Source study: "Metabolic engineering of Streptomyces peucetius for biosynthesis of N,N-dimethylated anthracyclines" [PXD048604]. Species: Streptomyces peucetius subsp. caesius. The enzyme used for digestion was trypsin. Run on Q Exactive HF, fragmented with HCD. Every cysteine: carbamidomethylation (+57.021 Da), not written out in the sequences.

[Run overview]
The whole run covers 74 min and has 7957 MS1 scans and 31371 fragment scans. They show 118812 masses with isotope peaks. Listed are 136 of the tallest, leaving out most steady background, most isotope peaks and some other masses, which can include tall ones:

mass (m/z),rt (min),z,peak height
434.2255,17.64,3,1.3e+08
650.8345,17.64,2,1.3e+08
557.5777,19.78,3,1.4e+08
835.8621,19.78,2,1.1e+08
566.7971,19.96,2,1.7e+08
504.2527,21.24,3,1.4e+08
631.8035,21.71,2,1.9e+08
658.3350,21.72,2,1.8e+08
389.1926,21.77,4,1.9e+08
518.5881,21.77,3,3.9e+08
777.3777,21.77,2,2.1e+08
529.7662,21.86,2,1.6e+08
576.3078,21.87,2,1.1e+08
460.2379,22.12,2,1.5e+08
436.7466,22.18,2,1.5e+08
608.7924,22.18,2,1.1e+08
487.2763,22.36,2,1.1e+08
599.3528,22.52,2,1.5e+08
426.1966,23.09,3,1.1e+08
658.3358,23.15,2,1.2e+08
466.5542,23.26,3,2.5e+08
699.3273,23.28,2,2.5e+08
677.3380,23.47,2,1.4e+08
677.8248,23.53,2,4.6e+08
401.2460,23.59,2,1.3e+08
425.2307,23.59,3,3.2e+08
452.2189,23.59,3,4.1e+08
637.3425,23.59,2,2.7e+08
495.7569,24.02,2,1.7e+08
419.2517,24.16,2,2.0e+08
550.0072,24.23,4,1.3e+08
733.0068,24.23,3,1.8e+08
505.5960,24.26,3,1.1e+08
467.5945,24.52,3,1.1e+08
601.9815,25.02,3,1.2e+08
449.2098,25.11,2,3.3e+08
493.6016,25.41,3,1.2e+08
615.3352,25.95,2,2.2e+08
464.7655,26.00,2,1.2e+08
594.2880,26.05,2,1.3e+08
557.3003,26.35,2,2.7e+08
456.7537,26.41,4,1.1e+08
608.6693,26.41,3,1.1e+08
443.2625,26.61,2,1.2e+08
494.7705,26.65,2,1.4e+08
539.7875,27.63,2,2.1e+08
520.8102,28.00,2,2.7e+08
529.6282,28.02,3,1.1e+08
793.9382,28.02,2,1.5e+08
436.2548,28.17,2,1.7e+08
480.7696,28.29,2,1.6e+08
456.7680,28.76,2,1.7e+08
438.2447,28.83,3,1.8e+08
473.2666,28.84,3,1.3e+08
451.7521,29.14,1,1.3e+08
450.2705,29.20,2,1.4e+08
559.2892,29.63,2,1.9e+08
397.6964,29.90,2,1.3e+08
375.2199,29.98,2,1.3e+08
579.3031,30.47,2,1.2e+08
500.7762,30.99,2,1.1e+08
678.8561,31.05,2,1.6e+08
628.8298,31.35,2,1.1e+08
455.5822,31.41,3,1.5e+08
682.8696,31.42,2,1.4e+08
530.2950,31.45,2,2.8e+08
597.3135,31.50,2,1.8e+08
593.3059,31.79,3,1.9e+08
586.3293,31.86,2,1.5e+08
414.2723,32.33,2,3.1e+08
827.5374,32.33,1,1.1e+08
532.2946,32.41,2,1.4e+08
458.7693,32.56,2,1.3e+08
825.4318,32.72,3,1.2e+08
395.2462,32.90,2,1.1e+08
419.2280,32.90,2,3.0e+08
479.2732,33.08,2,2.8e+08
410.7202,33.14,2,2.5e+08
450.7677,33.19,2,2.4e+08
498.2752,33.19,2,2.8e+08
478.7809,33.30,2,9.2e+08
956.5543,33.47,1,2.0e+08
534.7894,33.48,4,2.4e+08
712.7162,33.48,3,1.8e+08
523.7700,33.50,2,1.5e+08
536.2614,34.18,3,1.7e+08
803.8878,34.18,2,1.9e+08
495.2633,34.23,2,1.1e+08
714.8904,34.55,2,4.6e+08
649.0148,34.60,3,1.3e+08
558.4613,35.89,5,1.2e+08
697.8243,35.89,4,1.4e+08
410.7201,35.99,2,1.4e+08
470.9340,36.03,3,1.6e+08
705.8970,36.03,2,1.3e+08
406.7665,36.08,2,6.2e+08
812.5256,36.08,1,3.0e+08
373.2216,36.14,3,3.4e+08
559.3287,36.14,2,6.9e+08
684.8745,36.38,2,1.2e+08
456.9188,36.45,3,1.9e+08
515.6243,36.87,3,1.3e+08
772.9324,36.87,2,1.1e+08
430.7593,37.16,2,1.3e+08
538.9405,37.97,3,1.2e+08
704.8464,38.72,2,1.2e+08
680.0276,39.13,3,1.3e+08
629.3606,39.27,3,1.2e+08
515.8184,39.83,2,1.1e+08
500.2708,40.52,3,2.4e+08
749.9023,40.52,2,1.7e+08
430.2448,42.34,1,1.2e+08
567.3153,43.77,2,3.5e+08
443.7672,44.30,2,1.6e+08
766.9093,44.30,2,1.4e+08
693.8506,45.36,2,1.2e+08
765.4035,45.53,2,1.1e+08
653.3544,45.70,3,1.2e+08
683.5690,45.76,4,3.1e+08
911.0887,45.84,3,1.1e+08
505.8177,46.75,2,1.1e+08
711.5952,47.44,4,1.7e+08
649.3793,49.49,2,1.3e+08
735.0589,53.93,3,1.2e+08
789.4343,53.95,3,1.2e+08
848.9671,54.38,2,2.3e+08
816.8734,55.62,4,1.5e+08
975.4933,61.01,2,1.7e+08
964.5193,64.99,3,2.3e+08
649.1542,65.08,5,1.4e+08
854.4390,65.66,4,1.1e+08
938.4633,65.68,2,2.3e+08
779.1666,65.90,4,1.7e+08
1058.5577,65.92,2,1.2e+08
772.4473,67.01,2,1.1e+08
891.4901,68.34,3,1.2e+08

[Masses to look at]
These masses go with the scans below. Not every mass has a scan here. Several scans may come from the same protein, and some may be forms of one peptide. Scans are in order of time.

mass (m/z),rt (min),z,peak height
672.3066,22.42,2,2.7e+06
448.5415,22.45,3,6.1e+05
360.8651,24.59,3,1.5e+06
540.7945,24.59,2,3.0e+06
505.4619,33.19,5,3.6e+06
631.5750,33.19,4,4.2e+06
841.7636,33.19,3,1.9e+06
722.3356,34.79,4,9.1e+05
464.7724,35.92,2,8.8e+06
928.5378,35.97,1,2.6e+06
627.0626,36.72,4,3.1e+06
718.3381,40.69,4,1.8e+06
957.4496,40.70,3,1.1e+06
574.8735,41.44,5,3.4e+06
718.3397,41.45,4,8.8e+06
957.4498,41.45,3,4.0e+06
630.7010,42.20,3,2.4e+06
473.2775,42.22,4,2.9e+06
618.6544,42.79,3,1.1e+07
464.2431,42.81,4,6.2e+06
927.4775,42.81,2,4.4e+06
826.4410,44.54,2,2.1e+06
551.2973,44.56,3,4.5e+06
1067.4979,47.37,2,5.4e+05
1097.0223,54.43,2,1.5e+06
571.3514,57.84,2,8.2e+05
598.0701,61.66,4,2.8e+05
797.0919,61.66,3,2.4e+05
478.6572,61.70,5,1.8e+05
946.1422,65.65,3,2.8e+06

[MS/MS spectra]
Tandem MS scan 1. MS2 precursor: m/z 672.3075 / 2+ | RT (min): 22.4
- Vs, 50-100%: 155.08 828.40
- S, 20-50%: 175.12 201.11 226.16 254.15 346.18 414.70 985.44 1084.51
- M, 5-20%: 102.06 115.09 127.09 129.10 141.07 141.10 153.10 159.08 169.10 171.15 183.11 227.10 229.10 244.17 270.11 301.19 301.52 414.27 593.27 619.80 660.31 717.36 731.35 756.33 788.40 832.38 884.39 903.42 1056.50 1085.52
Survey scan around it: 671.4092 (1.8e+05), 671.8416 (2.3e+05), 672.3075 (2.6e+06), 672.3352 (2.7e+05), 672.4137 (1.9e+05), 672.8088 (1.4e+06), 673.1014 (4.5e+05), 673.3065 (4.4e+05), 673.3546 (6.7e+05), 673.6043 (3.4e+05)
Interpreted peaks: 175.12 [y1 +R], 346.18 [y4 +GGG], 660.31 [y8], 731.35 [y9 +A], 828.40 [y10 +P], 414.70 [y10(2+)], 1056.50 [y12 +PM], 593.27 [y13(2+) +E], 159.08 [b2 +AS], 141.07 [b2-18], 270.11 [b3-18], 102.06 [E immonium]
Rank 1: ASEPMPAGAADGGGR
Chance of being right: 0.99

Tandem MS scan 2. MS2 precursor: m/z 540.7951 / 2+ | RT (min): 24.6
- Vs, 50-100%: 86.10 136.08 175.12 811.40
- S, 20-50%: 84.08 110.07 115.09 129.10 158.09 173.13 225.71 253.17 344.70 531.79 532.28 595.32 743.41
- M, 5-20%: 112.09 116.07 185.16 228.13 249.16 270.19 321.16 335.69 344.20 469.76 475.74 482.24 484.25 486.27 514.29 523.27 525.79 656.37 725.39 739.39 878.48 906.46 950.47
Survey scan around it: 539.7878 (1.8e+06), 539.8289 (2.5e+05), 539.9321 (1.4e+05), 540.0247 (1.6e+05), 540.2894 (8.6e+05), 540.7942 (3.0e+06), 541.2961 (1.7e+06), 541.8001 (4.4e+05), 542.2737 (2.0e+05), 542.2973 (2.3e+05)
Interpreted peaks: 175.12 [y1 +R], 482.24 [y4 +GSY], 595.32 [y5 +L], 811.40 [y7 +SE], 484.25 [y8(2+) +R], 270.19 [b2 +LR], 486.27 [b4 +SE], 656.37 [b6 +LG], 743.41 [b7 +S], 158.09 [y1-17], 321.16 [y2-17], 950.47 [y8-17], 475.74 [y8-17(2+)], 253.17 [b2-17], 725.39 [b7-18], 531.79 [prec-18(2+)], 532.28 [prec-17(2+)], 86.10 [L/I immonium], 112.09 [R-17 immonium], 136.08 [Y immonium]
Rank 1: LRSELGSYR
Chance of being right: 0.99
From: SEC-C domain-containing protein (OGH68_12980, A0ABY6I8J0)

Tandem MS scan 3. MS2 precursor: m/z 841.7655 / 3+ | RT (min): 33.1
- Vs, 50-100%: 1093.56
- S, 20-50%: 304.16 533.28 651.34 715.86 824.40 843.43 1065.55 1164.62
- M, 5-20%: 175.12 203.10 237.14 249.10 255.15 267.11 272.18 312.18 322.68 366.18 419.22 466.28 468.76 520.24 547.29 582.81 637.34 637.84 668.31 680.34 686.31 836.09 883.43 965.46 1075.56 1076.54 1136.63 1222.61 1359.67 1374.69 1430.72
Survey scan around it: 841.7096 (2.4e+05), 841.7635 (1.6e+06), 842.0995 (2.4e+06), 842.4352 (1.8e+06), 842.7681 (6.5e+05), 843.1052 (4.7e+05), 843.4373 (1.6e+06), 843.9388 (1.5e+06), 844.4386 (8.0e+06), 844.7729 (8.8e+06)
Interpreted peaks: 466.28 [y3 +RYK], 883.43 [y7], 1093.56 [y9 +PL], 547.29 [y9(2+)], 1222.61 [y10 +E], 1359.67 [y11 +H], 680.34 [y11(2+)], 419.22 [b7(2+)], 468.76 [b8(2+) +V], 1065.55 [b9 +E], 533.28 [b9(2+)], 1164.62 [b10 +V], 582.81 [b10(2+)], 651.34 [b11(2+) +H], 1430.72 [b12 +E], 715.86 [b12(2+)], 1075.56 [y9-18], 1076.54 [y9-17], 175.12 [b3-18(2+)], 1136.63 [a10], 836.09 [prec-17(3+)], 237.14 [int. VH], 249.10 [int. HE-18], 267.11 [int. HE], 366.18 [int. EVH]
Rank 1: RLPHGEFVEVHEPLSQSDRYK
Chance of being right: 0.90

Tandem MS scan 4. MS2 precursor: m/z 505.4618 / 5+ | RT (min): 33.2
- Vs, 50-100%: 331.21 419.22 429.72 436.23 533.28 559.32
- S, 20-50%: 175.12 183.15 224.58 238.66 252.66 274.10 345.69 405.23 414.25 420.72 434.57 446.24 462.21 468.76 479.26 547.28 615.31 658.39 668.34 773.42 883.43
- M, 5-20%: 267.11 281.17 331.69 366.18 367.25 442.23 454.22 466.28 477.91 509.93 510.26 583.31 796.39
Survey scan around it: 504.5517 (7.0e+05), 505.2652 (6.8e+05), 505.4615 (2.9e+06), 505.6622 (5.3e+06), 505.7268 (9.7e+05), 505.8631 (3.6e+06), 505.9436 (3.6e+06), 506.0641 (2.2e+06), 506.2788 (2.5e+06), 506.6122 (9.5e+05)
Same neutral mass as scan 3, at another charge and at about the same time. The peaks in common include scan 3's b7(2+), b8(2+), b9(2+), y3, y7 and y9(2+).
Interpreted peaks: 466.28 [y3 +RYK], 668.34 [y5 +SD], 796.39 [y6 +Q], 883.43 [y7 +S], 547.28 [y9(2+) +PL], 367.25 [b3 +RLP], 252.66 [b4(2+) +H], 281.17 [b5(2+) +G], 345.69 [b6(2+) +E], 419.22 [b7(2+) +F], 468.76 [b8(2+) +V], 533.28 [b9(2+) +E], 434.57 [b11(3+) +VH], 509.93 [b13(3+) +EP], 175.12 [b3-18(2+)], 366.18 [int. EVH], 405.23 [int. LPHG], 510.26 [b13(3+)+i]
Rank 1: RLPHGEFVEVHEPLSQSDRYK
Chance of being right: 0.99
Probably co-isolated: RDITEKDVLDGVR, 3+, precursor 505.94. Ions: 331.21 [y3], 446.24 [y4], 559.32 [y5], 615.31 [b5], 658.39 [y6], 773.42 [y7]

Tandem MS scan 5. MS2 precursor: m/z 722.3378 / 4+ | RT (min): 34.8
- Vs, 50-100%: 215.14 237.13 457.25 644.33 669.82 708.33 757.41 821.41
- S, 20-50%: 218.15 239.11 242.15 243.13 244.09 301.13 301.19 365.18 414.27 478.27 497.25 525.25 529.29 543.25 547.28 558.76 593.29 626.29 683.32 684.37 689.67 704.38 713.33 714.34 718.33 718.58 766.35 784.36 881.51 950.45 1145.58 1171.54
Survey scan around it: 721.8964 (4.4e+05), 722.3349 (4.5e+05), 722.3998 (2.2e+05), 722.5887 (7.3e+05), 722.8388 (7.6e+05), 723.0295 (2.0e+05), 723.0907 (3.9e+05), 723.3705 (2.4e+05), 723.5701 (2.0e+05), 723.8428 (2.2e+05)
Interpreted peaks: 218.15 [y2 +AK], 365.18 [y3 +M(ox)], 478.27 [y4 +L], 593.29 [y5 +D], 708.33 [y6 +D], 821.41 [y7 +I], 950.45 [y8 +E], 547.28 [y14(3+)], 243.13 [b2 +EL], 543.25 [b4 +YH], 301.19 [y3-64], 414.27 [y4-64], 529.29 [y5-64], 644.33 [y6-64], 757.41 [y7-64], 525.25 [b4-18], 626.29 [b5-18], 713.33 [b6-18], 784.36 [b7-18], 215.14 [a2], 239.11 [int. HT], 301.13 [int. YH]
Rank 1: ELYHTSAESNN(deam)GRFSNKEIDDLM(ox)AK
Chance of being right: 0.55
Lower-ranked matches: ELYHTSAESNNGRFSN(deam)KEIDDLM(ox)AK, probability 0.20; ELYHTSAESN(deam)NGRFSNKEIDDLM(ox)AK, probability 0.15

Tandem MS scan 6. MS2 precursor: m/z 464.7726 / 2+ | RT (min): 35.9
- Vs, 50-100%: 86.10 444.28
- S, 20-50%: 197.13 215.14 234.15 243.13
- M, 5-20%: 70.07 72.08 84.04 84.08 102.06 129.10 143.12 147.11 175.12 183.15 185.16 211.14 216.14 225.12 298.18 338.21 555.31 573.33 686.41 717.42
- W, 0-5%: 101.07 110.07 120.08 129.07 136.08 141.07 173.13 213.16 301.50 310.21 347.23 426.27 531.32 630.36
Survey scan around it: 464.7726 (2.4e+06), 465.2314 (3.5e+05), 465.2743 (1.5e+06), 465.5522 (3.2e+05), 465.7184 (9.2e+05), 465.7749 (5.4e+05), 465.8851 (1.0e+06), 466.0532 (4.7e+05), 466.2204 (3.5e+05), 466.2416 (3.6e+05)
Interpreted peaks: 147.11 [y1 +K], 234.15 [y2 +S], 347.23 [y3 +I], 444.28 [y4 +P], 573.33 [y5 +E], 686.41 [y6 +L], 243.13 [b2 +EL], 129.10 [y1-18], 216.14 [y2-18], 426.27 [y4-18], 555.31 [y5-18], 225.12 [b2-18], 338.21 [b3-18], 102.06 [a1], 215.14 [a2], 183.15 [int. PI-28], 211.14 [int. PI], 298.18 [int. PIS], 70.07 [P immonium], 84.04 [E-18 immonium], 84.08 [K-17 immonium], 86.10 [L/I immonium]
Rank 1: ELLEPISK
Chance of being right: 0.99

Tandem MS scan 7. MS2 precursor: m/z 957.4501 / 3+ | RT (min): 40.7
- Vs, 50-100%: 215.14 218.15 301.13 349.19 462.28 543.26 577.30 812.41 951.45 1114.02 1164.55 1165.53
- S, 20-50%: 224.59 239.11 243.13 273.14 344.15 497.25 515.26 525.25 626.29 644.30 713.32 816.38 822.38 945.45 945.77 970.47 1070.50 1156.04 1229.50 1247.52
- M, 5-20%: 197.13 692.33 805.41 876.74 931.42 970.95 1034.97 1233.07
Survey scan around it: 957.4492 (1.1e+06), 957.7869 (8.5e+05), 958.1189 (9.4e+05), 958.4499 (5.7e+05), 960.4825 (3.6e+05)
Interpreted peaks: 218.15 [y2 +AK], 349.19 [y3 +M], 462.28 [y4 +L], 577.30 [y5 +D], 692.33 [y6 +D], 805.41 [y7 +I], 812.41 [y14(2+)], 970.47 [y17(2+) +SNN(deam)], 1034.97 [y18(2+) +E], 1070.50 [y19(2+) +A], 1114.02 [y20(2+) +S], 1164.55 [y21(2+) +T], 1233.07 [y22(2+) +H], 876.74 [y23(3+) +Y], 243.13 [b2 +EL], 543.26 [b4 +YH], 644.30 [b5 +T], 931.42 [b8 +SAE], 1247.52 [b11 +SNN(deam)], 1156.04 [y21-17(2+)], 525.25 [b4-18], 626.29 [b5-18], 713.32 [b6-18], 1229.50 [b11-18], 215.14 [a2], 515.26 [a4], 951.45 [prec-18(3+)], 239.11 [int. HT], 273.14 [int. YH-28], 301.13 [int. YH], 344.15 [int. IDD]
Rank 1: ELYHTSAESNN(deam)GRFSNKEIDDLMAK
Chance of being right: 0.99

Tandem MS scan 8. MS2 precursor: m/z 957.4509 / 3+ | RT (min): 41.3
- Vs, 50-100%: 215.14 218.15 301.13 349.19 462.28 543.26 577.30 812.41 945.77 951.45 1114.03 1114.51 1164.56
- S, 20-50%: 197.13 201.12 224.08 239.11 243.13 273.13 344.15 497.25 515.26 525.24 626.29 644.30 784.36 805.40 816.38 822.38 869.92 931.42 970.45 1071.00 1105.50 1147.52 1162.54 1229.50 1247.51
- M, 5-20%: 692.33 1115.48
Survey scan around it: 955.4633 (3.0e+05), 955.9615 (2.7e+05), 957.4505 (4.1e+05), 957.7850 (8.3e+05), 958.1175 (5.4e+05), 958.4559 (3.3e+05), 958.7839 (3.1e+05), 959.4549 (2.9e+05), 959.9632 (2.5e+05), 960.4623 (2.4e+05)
The same precursor as scan 7. Shared peaks include scan 7's y4, y5, y6, y7, y14(2+), y17(2+), y20(2+) and y21(2+).
Interpreted peaks: 218.15 [y2 +AK], 349.19 [y3 +M], 462.28 [y4 +L], 577.30 [y5 +D], 692.33 [y6 +D], 805.40 [y7 +I], 812.41 [y14(2+)], 869.92 [y15(2+) +N(deam)], 970.45 [y17(2+) +SN], 1114.03 [y20(2+) +SAE], 1164.56 [y21(2+) +T], 822.38 [y22(3+) +H], 243.13 [b2 +EL], 543.26 [b4 +YH], 644.30 [b5 +T], 931.42 [b8 +SAE], 1247.51 [b11 +SNN(deam)], 1147.52 [b20(2+)], 201.12 [y2-17], 1105.50 [y20-17(2+)], 525.24 [b4-18], 626.29 [b5-18], 784.36 [b7-18], 1229.50 [b11-18], 215.14 [a2], 515.26 [a4], 951.45 [prec-18(3+)], 239.11 [int. HT], 273.13 [int. YH-28], 301.13 [int. YH], 344.15 [int. IDD]
Rank 1: ELYHTSAESNN(deam)GRFSNKEIDDLMAK
Chance of being right: 0.98

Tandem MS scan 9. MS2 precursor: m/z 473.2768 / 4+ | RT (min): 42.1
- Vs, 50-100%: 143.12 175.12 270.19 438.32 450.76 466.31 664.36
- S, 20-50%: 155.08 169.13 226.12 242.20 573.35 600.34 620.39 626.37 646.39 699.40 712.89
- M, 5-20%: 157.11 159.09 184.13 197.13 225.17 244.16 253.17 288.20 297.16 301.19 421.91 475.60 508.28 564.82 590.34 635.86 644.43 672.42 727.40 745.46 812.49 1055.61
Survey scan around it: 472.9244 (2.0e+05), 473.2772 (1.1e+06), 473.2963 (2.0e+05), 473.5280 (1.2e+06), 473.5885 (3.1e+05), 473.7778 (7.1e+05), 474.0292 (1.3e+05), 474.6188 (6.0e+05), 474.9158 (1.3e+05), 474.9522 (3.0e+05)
Interpreted peaks: 175.12 [y1 +R], 450.76 [y7(2+)], 508.28 [y8(2+) +D], 564.82 [y9(2+) +L], 600.34 [y10(2+) +A], 635.86 [y11(2+) +A], 664.36 [y12(2+) +G], 712.89 [y13(2+) +P], 475.60 [y13(3+)], 270.19 [b2 +RL], 184.13 [b3(2+) +P], 466.31 [b4 +V], 620.39 [b6 +PG], 157.11 [y1-18], 590.34 [y4-17], 727.40 [y5-17], 253.17 [b2-17], 242.20 [a2], 438.32 [a4], 155.08 [int. PG], 169.13 [int. PV-28], 197.13 [int. PV], 226.12 [int. PGA], 297.16 [int. PGAA]
Rank 1: RLPVPGAALDGVHYLRR
Chance of being right: 0.99

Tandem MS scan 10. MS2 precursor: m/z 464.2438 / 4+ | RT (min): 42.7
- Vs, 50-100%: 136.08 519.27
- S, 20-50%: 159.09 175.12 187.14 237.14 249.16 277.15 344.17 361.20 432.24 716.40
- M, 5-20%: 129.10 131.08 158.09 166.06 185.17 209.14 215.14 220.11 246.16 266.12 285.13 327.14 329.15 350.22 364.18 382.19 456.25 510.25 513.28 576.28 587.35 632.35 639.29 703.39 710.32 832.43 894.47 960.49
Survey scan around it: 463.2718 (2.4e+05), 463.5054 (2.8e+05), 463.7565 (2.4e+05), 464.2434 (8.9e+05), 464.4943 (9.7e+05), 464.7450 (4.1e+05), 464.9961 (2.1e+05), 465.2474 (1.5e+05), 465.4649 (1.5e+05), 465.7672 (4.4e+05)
Interpreted peaks: 175.12 [y1 +R], 361.20 [y2 +W], 432.24 [y3 +A], 519.27 [y4 +S], 632.35 [y5 +I], 703.39 [y6 +A], 832.43 [y7 +E], 960.49 [y8 +Q], 277.15 [b2 +YL], 513.28 [b4 +VH], 894.47 [b7 +PFH], 576.28 [b9(2+) +QE], 158.09 [y1-17], 344.17 [y2-17], 249.16 [a2], 209.14 [int. VH-28], 237.14 [int. VH], 266.12 [int. HQ], 285.13 [int. FH], 329.15 [int. QEA], 350.22 [int. LVH], 382.19 [int. HPF], 510.25 [int. PFHQ], 639.29 [int. PFHQE], 710.32 [int. PFHQEA], 136.08 [Y immonium], 159.09 [W immonium]
Rank 1: YLVHPFHQEAISAWR
Chance of being right: 0.99

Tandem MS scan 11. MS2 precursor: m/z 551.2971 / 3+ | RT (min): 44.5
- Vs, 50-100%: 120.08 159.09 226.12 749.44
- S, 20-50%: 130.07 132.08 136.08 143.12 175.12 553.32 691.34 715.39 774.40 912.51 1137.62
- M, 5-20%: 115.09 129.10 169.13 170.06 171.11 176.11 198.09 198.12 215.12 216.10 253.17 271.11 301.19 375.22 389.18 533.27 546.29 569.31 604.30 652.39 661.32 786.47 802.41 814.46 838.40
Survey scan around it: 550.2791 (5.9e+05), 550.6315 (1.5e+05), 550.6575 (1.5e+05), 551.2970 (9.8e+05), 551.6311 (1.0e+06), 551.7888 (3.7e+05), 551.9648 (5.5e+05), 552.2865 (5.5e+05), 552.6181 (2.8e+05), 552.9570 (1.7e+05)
Interpreted peaks: 175.12 [y1 +R], 553.32 [y5], 652.39 [y6 +V], 749.44 [y7 +P], 375.22 [y7(2+)], 912.51 [y8 +Y], 1137.62 [y10 +PQ], 569.31 [y10(2+)], 198.09 [int. TGG-18], 216.10 [int. TGG], 389.18 [int. PQY], 136.08 [Y immonium], 159.09 [W immonium]
Rank 1: WTGGLPQYPVGHLAR
Chance of being right: 0.90

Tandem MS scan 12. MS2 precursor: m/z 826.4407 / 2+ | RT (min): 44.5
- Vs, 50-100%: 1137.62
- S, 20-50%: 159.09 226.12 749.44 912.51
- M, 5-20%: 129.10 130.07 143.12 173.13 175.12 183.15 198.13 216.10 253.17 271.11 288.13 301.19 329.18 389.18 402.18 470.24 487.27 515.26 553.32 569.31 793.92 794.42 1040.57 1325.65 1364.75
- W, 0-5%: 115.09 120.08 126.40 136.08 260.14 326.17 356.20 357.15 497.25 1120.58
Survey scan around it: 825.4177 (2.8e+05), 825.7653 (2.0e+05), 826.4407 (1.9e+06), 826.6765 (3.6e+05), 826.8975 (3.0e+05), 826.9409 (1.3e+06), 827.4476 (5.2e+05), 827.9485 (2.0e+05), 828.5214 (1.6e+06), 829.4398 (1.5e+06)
Same neutral mass as scan 11, at another charge and at about the same time. Shared peaks include that scan's y1, y5, y7, y8, y10 and y10(2+).
Interpreted peaks: 175.12 [y1 +R], 553.32 [y5], 749.44 [y7 +PV], 912.51 [y8 +Y], 1040.57 [y9 +Q], 1137.62 [y10 +P], 569.31 [y10(2+)], 1364.75 [y13 +GGL], 288.13 [b2 +WT], 402.18 [b4 +GG], 515.26 [b5 +L], 1120.58 [y10-17], 497.25 [b5-18], 260.14 [a2], 487.27 [a5], 198.13 [int. PQ-28], 216.10 [int. TGG], 226.12 [int. PQ], 329.18 [int. TGGL], 389.18 [int. PQY], 136.08 [Y immonium], 159.09 [W immonium]
Rank 1: WTGGLPQYPVGHLAR
Chance of being right: 0.99

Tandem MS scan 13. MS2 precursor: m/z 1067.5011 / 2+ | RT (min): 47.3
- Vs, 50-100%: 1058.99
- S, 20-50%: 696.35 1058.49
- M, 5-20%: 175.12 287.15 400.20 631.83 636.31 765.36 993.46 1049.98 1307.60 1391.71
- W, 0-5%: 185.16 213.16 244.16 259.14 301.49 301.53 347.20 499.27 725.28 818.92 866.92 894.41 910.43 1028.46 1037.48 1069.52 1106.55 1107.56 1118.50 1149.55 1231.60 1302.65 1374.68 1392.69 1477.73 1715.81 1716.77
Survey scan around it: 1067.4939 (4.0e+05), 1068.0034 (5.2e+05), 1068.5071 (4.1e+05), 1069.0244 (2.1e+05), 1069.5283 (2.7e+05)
Interpreted peaks: 175.12 [y1 +R], 347.20 [y3 +AT], 636.31 [y6 +SMA], 765.36 [y7 +E], 894.41 [y8 +E], 993.46 [y9 +V], 1106.55 [y10 +I], 631.83 [y11(2+) +R], 1391.71 [y12 +E], 696.35 [y12(2+)], 866.92 [y15(2+) +PED], 910.43 [y16(2+) +S], 1028.46 [b8], 1716.77 [b14], 259.14 [y2-17], 1374.68 [y12-17], 1715.81 [y15-17], 725.28 [b6-18], 287.15 [a2], 1058.49 [prec-18(2+)], 1058.99 [prec-17(2+)], 185.16 [int. IV-28], 213.16 [int. IV], 1107.56 [y10+i]
Rank 1: QWSPEDERIVEESMAATR
Chance of being right: 0.99

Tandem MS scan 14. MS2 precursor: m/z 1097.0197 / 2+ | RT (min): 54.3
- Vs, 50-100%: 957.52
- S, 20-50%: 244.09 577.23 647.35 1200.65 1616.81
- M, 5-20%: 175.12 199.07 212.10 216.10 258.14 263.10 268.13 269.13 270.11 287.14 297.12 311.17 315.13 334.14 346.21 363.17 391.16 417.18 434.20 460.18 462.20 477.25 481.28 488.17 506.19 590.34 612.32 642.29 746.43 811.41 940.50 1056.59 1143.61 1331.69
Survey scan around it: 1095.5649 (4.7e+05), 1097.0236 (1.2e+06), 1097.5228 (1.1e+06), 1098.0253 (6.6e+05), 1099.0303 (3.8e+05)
Interpreted peaks: no ion series assigned
Rank 1: not identified

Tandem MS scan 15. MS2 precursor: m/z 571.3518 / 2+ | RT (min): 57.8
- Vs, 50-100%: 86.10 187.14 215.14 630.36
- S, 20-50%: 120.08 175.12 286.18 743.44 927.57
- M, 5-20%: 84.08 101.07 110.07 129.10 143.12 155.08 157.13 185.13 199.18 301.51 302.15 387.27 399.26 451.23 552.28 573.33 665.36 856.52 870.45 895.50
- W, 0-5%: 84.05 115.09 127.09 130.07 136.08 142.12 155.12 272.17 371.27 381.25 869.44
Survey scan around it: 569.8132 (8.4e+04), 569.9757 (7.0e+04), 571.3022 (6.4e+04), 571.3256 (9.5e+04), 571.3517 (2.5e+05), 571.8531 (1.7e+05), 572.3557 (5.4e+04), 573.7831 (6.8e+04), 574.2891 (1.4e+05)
Interpreted peaks: 175.12 [y1 +R], 387.27 [y3 +VL], 573.33 [y5 +AD], 630.36 [y6 +G], 743.44 [y7 +L], 856.52 [y8 +L], 927.57 [y9 +A], 215.14 [b2 +TL], 286.18 [b3 +A], 399.26 [b4 +L], 381.25 [b4-18], 187.14 [a2], 371.27 [a4], 157.13 [int. LA-28], 185.13 [int. LA], 86.10 [L/I immonium]
Rank 1: TLALLGADVLR
Chance of being right: 0.99
From: CoA transferase (OGH68_07945, A0ABY6I6C3)

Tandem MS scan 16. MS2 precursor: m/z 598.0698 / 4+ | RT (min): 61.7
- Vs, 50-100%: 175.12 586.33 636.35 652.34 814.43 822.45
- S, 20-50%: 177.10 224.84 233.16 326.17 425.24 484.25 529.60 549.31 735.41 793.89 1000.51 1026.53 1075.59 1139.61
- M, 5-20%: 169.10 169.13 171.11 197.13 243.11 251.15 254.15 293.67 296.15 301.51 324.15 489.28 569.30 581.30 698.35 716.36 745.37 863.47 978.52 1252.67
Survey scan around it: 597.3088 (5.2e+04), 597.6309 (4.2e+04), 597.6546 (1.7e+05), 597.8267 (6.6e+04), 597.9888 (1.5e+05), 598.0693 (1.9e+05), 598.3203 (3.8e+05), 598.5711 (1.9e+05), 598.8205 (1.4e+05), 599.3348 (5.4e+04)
Interpreted peaks: 175.12 [y1 +R], 489.28 [y4 +AKD], 586.33 [y5 +P], 293.67 [y5(2+)], 814.43 [y7 +PM], 1000.51 [y8 +W], 171.11 [b2 +LG], 863.47 [b8], 1026.53 [b9 +Y], 1139.61 [b10 +L]
Rank 1: LGLDHVDLYLIHWPMPAKDR
Chance of being right: 0.99

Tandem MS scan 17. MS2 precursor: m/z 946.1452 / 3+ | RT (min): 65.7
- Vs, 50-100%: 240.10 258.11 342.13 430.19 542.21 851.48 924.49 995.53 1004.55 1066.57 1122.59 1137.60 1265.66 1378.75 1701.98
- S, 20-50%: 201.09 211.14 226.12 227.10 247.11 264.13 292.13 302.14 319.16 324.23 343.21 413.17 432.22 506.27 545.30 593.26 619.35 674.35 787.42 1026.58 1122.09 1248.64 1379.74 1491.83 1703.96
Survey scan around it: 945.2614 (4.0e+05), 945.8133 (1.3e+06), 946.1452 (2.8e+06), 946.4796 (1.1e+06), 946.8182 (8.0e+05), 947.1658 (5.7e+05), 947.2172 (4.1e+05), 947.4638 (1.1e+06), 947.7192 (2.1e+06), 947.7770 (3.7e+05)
Interpreted peaks: 432.22 [y4], 545.30 [y5 +L], 674.35 [y6 +E], 787.42 [y7 +L], 924.49 [y8 +H], 995.53 [y9 +A], 1066.57 [y10 +A], 1137.60 [y11 +A], 1265.66 [y12 +Q], 1378.75 [y13 +L], 1491.83 [y14 +L], 1701.98 [y16 +PL], 851.48 [y16(2+)], 1122.09 [y21(2+)], 302.14 [b3 +TAE], 430.19 [b4 +Q], 593.26 [b5 +Y], 1248.64 [y12-17], 413.17 [b4-17], 201.09 [int. AE], 211.14 [int. PL], 227.10 [int. PE], 240.10 [int. EQ-18], 258.11 [int. EQ], 264.13 [int. QY-28], 292.13 [int. QY], 324.23 [int. PLL], 342.13 [int. PED], 542.21 [int. PEDAE], 1122.59 [y21(2+)+i]
Rank 1: TAEQYPEDAEPLLLQAAAHLELAGER via the M+1 peak
Chance of being right: 0.99
From: SEC-C domain-containing protein (OGH68_12980, A0ABY6I8J0)

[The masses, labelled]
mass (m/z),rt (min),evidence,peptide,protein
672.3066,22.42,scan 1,ASEPMPAGAADGGGR,-
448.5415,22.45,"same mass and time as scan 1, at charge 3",ASEPMPAGAADGGGR,-
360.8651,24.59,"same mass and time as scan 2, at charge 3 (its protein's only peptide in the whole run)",LRSELGSYR,SEC-C domain-containing protein (A0ABY6I8J0) (rests on one peptide)
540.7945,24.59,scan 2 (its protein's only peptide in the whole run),LRSELGSYR,SEC-C domain-containing protein (A0ABY6I8J0) (rests on one peptide)
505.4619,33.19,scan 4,RLPHGEFVEVHEPLSQSDRYK,-
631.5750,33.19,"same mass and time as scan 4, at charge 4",RLPHGEFVEVHEPLSQSDRYK,-
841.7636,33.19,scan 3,RLPHGEFVEVHEPLSQSDRYK,-
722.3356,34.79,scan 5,ELYHTSAESNN(deam)GRFSNKEIDDLM(ox)AK (uncertain),-
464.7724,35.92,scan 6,ELLEPISK,-
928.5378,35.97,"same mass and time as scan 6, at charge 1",ELLEPISK,-
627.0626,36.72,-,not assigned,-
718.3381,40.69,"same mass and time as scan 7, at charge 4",ELYHTSAESNN(deam)GRFSNKEIDDLMAK,-
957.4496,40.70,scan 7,ELYHTSAESNN(deam)GRFSNKEIDDLMAK,-
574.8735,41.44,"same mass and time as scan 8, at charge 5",ELYHTSAESNN(deam)GRFSNKEIDDLMAK,-
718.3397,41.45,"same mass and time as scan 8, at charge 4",ELYHTSAESNN(deam)GRFSNKEIDDLMAK,-
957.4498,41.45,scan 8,ELYHTSAESNN(deam)GRFSNKEIDDLMAK,-
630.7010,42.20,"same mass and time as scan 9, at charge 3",RLPVPGAALDGVHYLRR,-
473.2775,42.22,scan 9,RLPVPGAALDGVHYLRR,-
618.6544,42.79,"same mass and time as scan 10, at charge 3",YLVHPFHQEAISAWR,-
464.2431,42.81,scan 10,YLVHPFHQEAISAWR,-
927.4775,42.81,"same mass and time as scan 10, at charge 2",YLVHPFHQEAISAWR,-
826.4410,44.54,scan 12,WTGGLPQYPVGHLAR,-
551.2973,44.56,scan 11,WTGGLPQYPVGHLAR,-
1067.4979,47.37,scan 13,QWSPEDERIVEESMAATR,-
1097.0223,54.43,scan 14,not assigned,-
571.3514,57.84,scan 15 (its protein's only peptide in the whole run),TLALLGADVLR,CoA transferase (A0ABY6I6C3) (rests on one peptide)
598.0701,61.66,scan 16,LGLDHVDLYLIHWPMPAKDR,-
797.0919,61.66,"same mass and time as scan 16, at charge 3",LGLDHVDLYLIHWPMPAKDR,-
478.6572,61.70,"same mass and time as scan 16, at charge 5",LGLDHVDLYLIHWPMPAKDR,-
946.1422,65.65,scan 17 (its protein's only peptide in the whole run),TAEQYPEDAEPLLLQAAAHLELAGER via the M+1 peak,SEC-C domain-containing protein (A0ABY6I8J0) (rests on one peptide)

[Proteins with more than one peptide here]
- Scans 2 and 17: 2 peptides of SEC-C domain-containing protein (OGH68_12980, A0ABY6I8J0). These scans cover residues 19-44 and 205-213 of its 336 residues.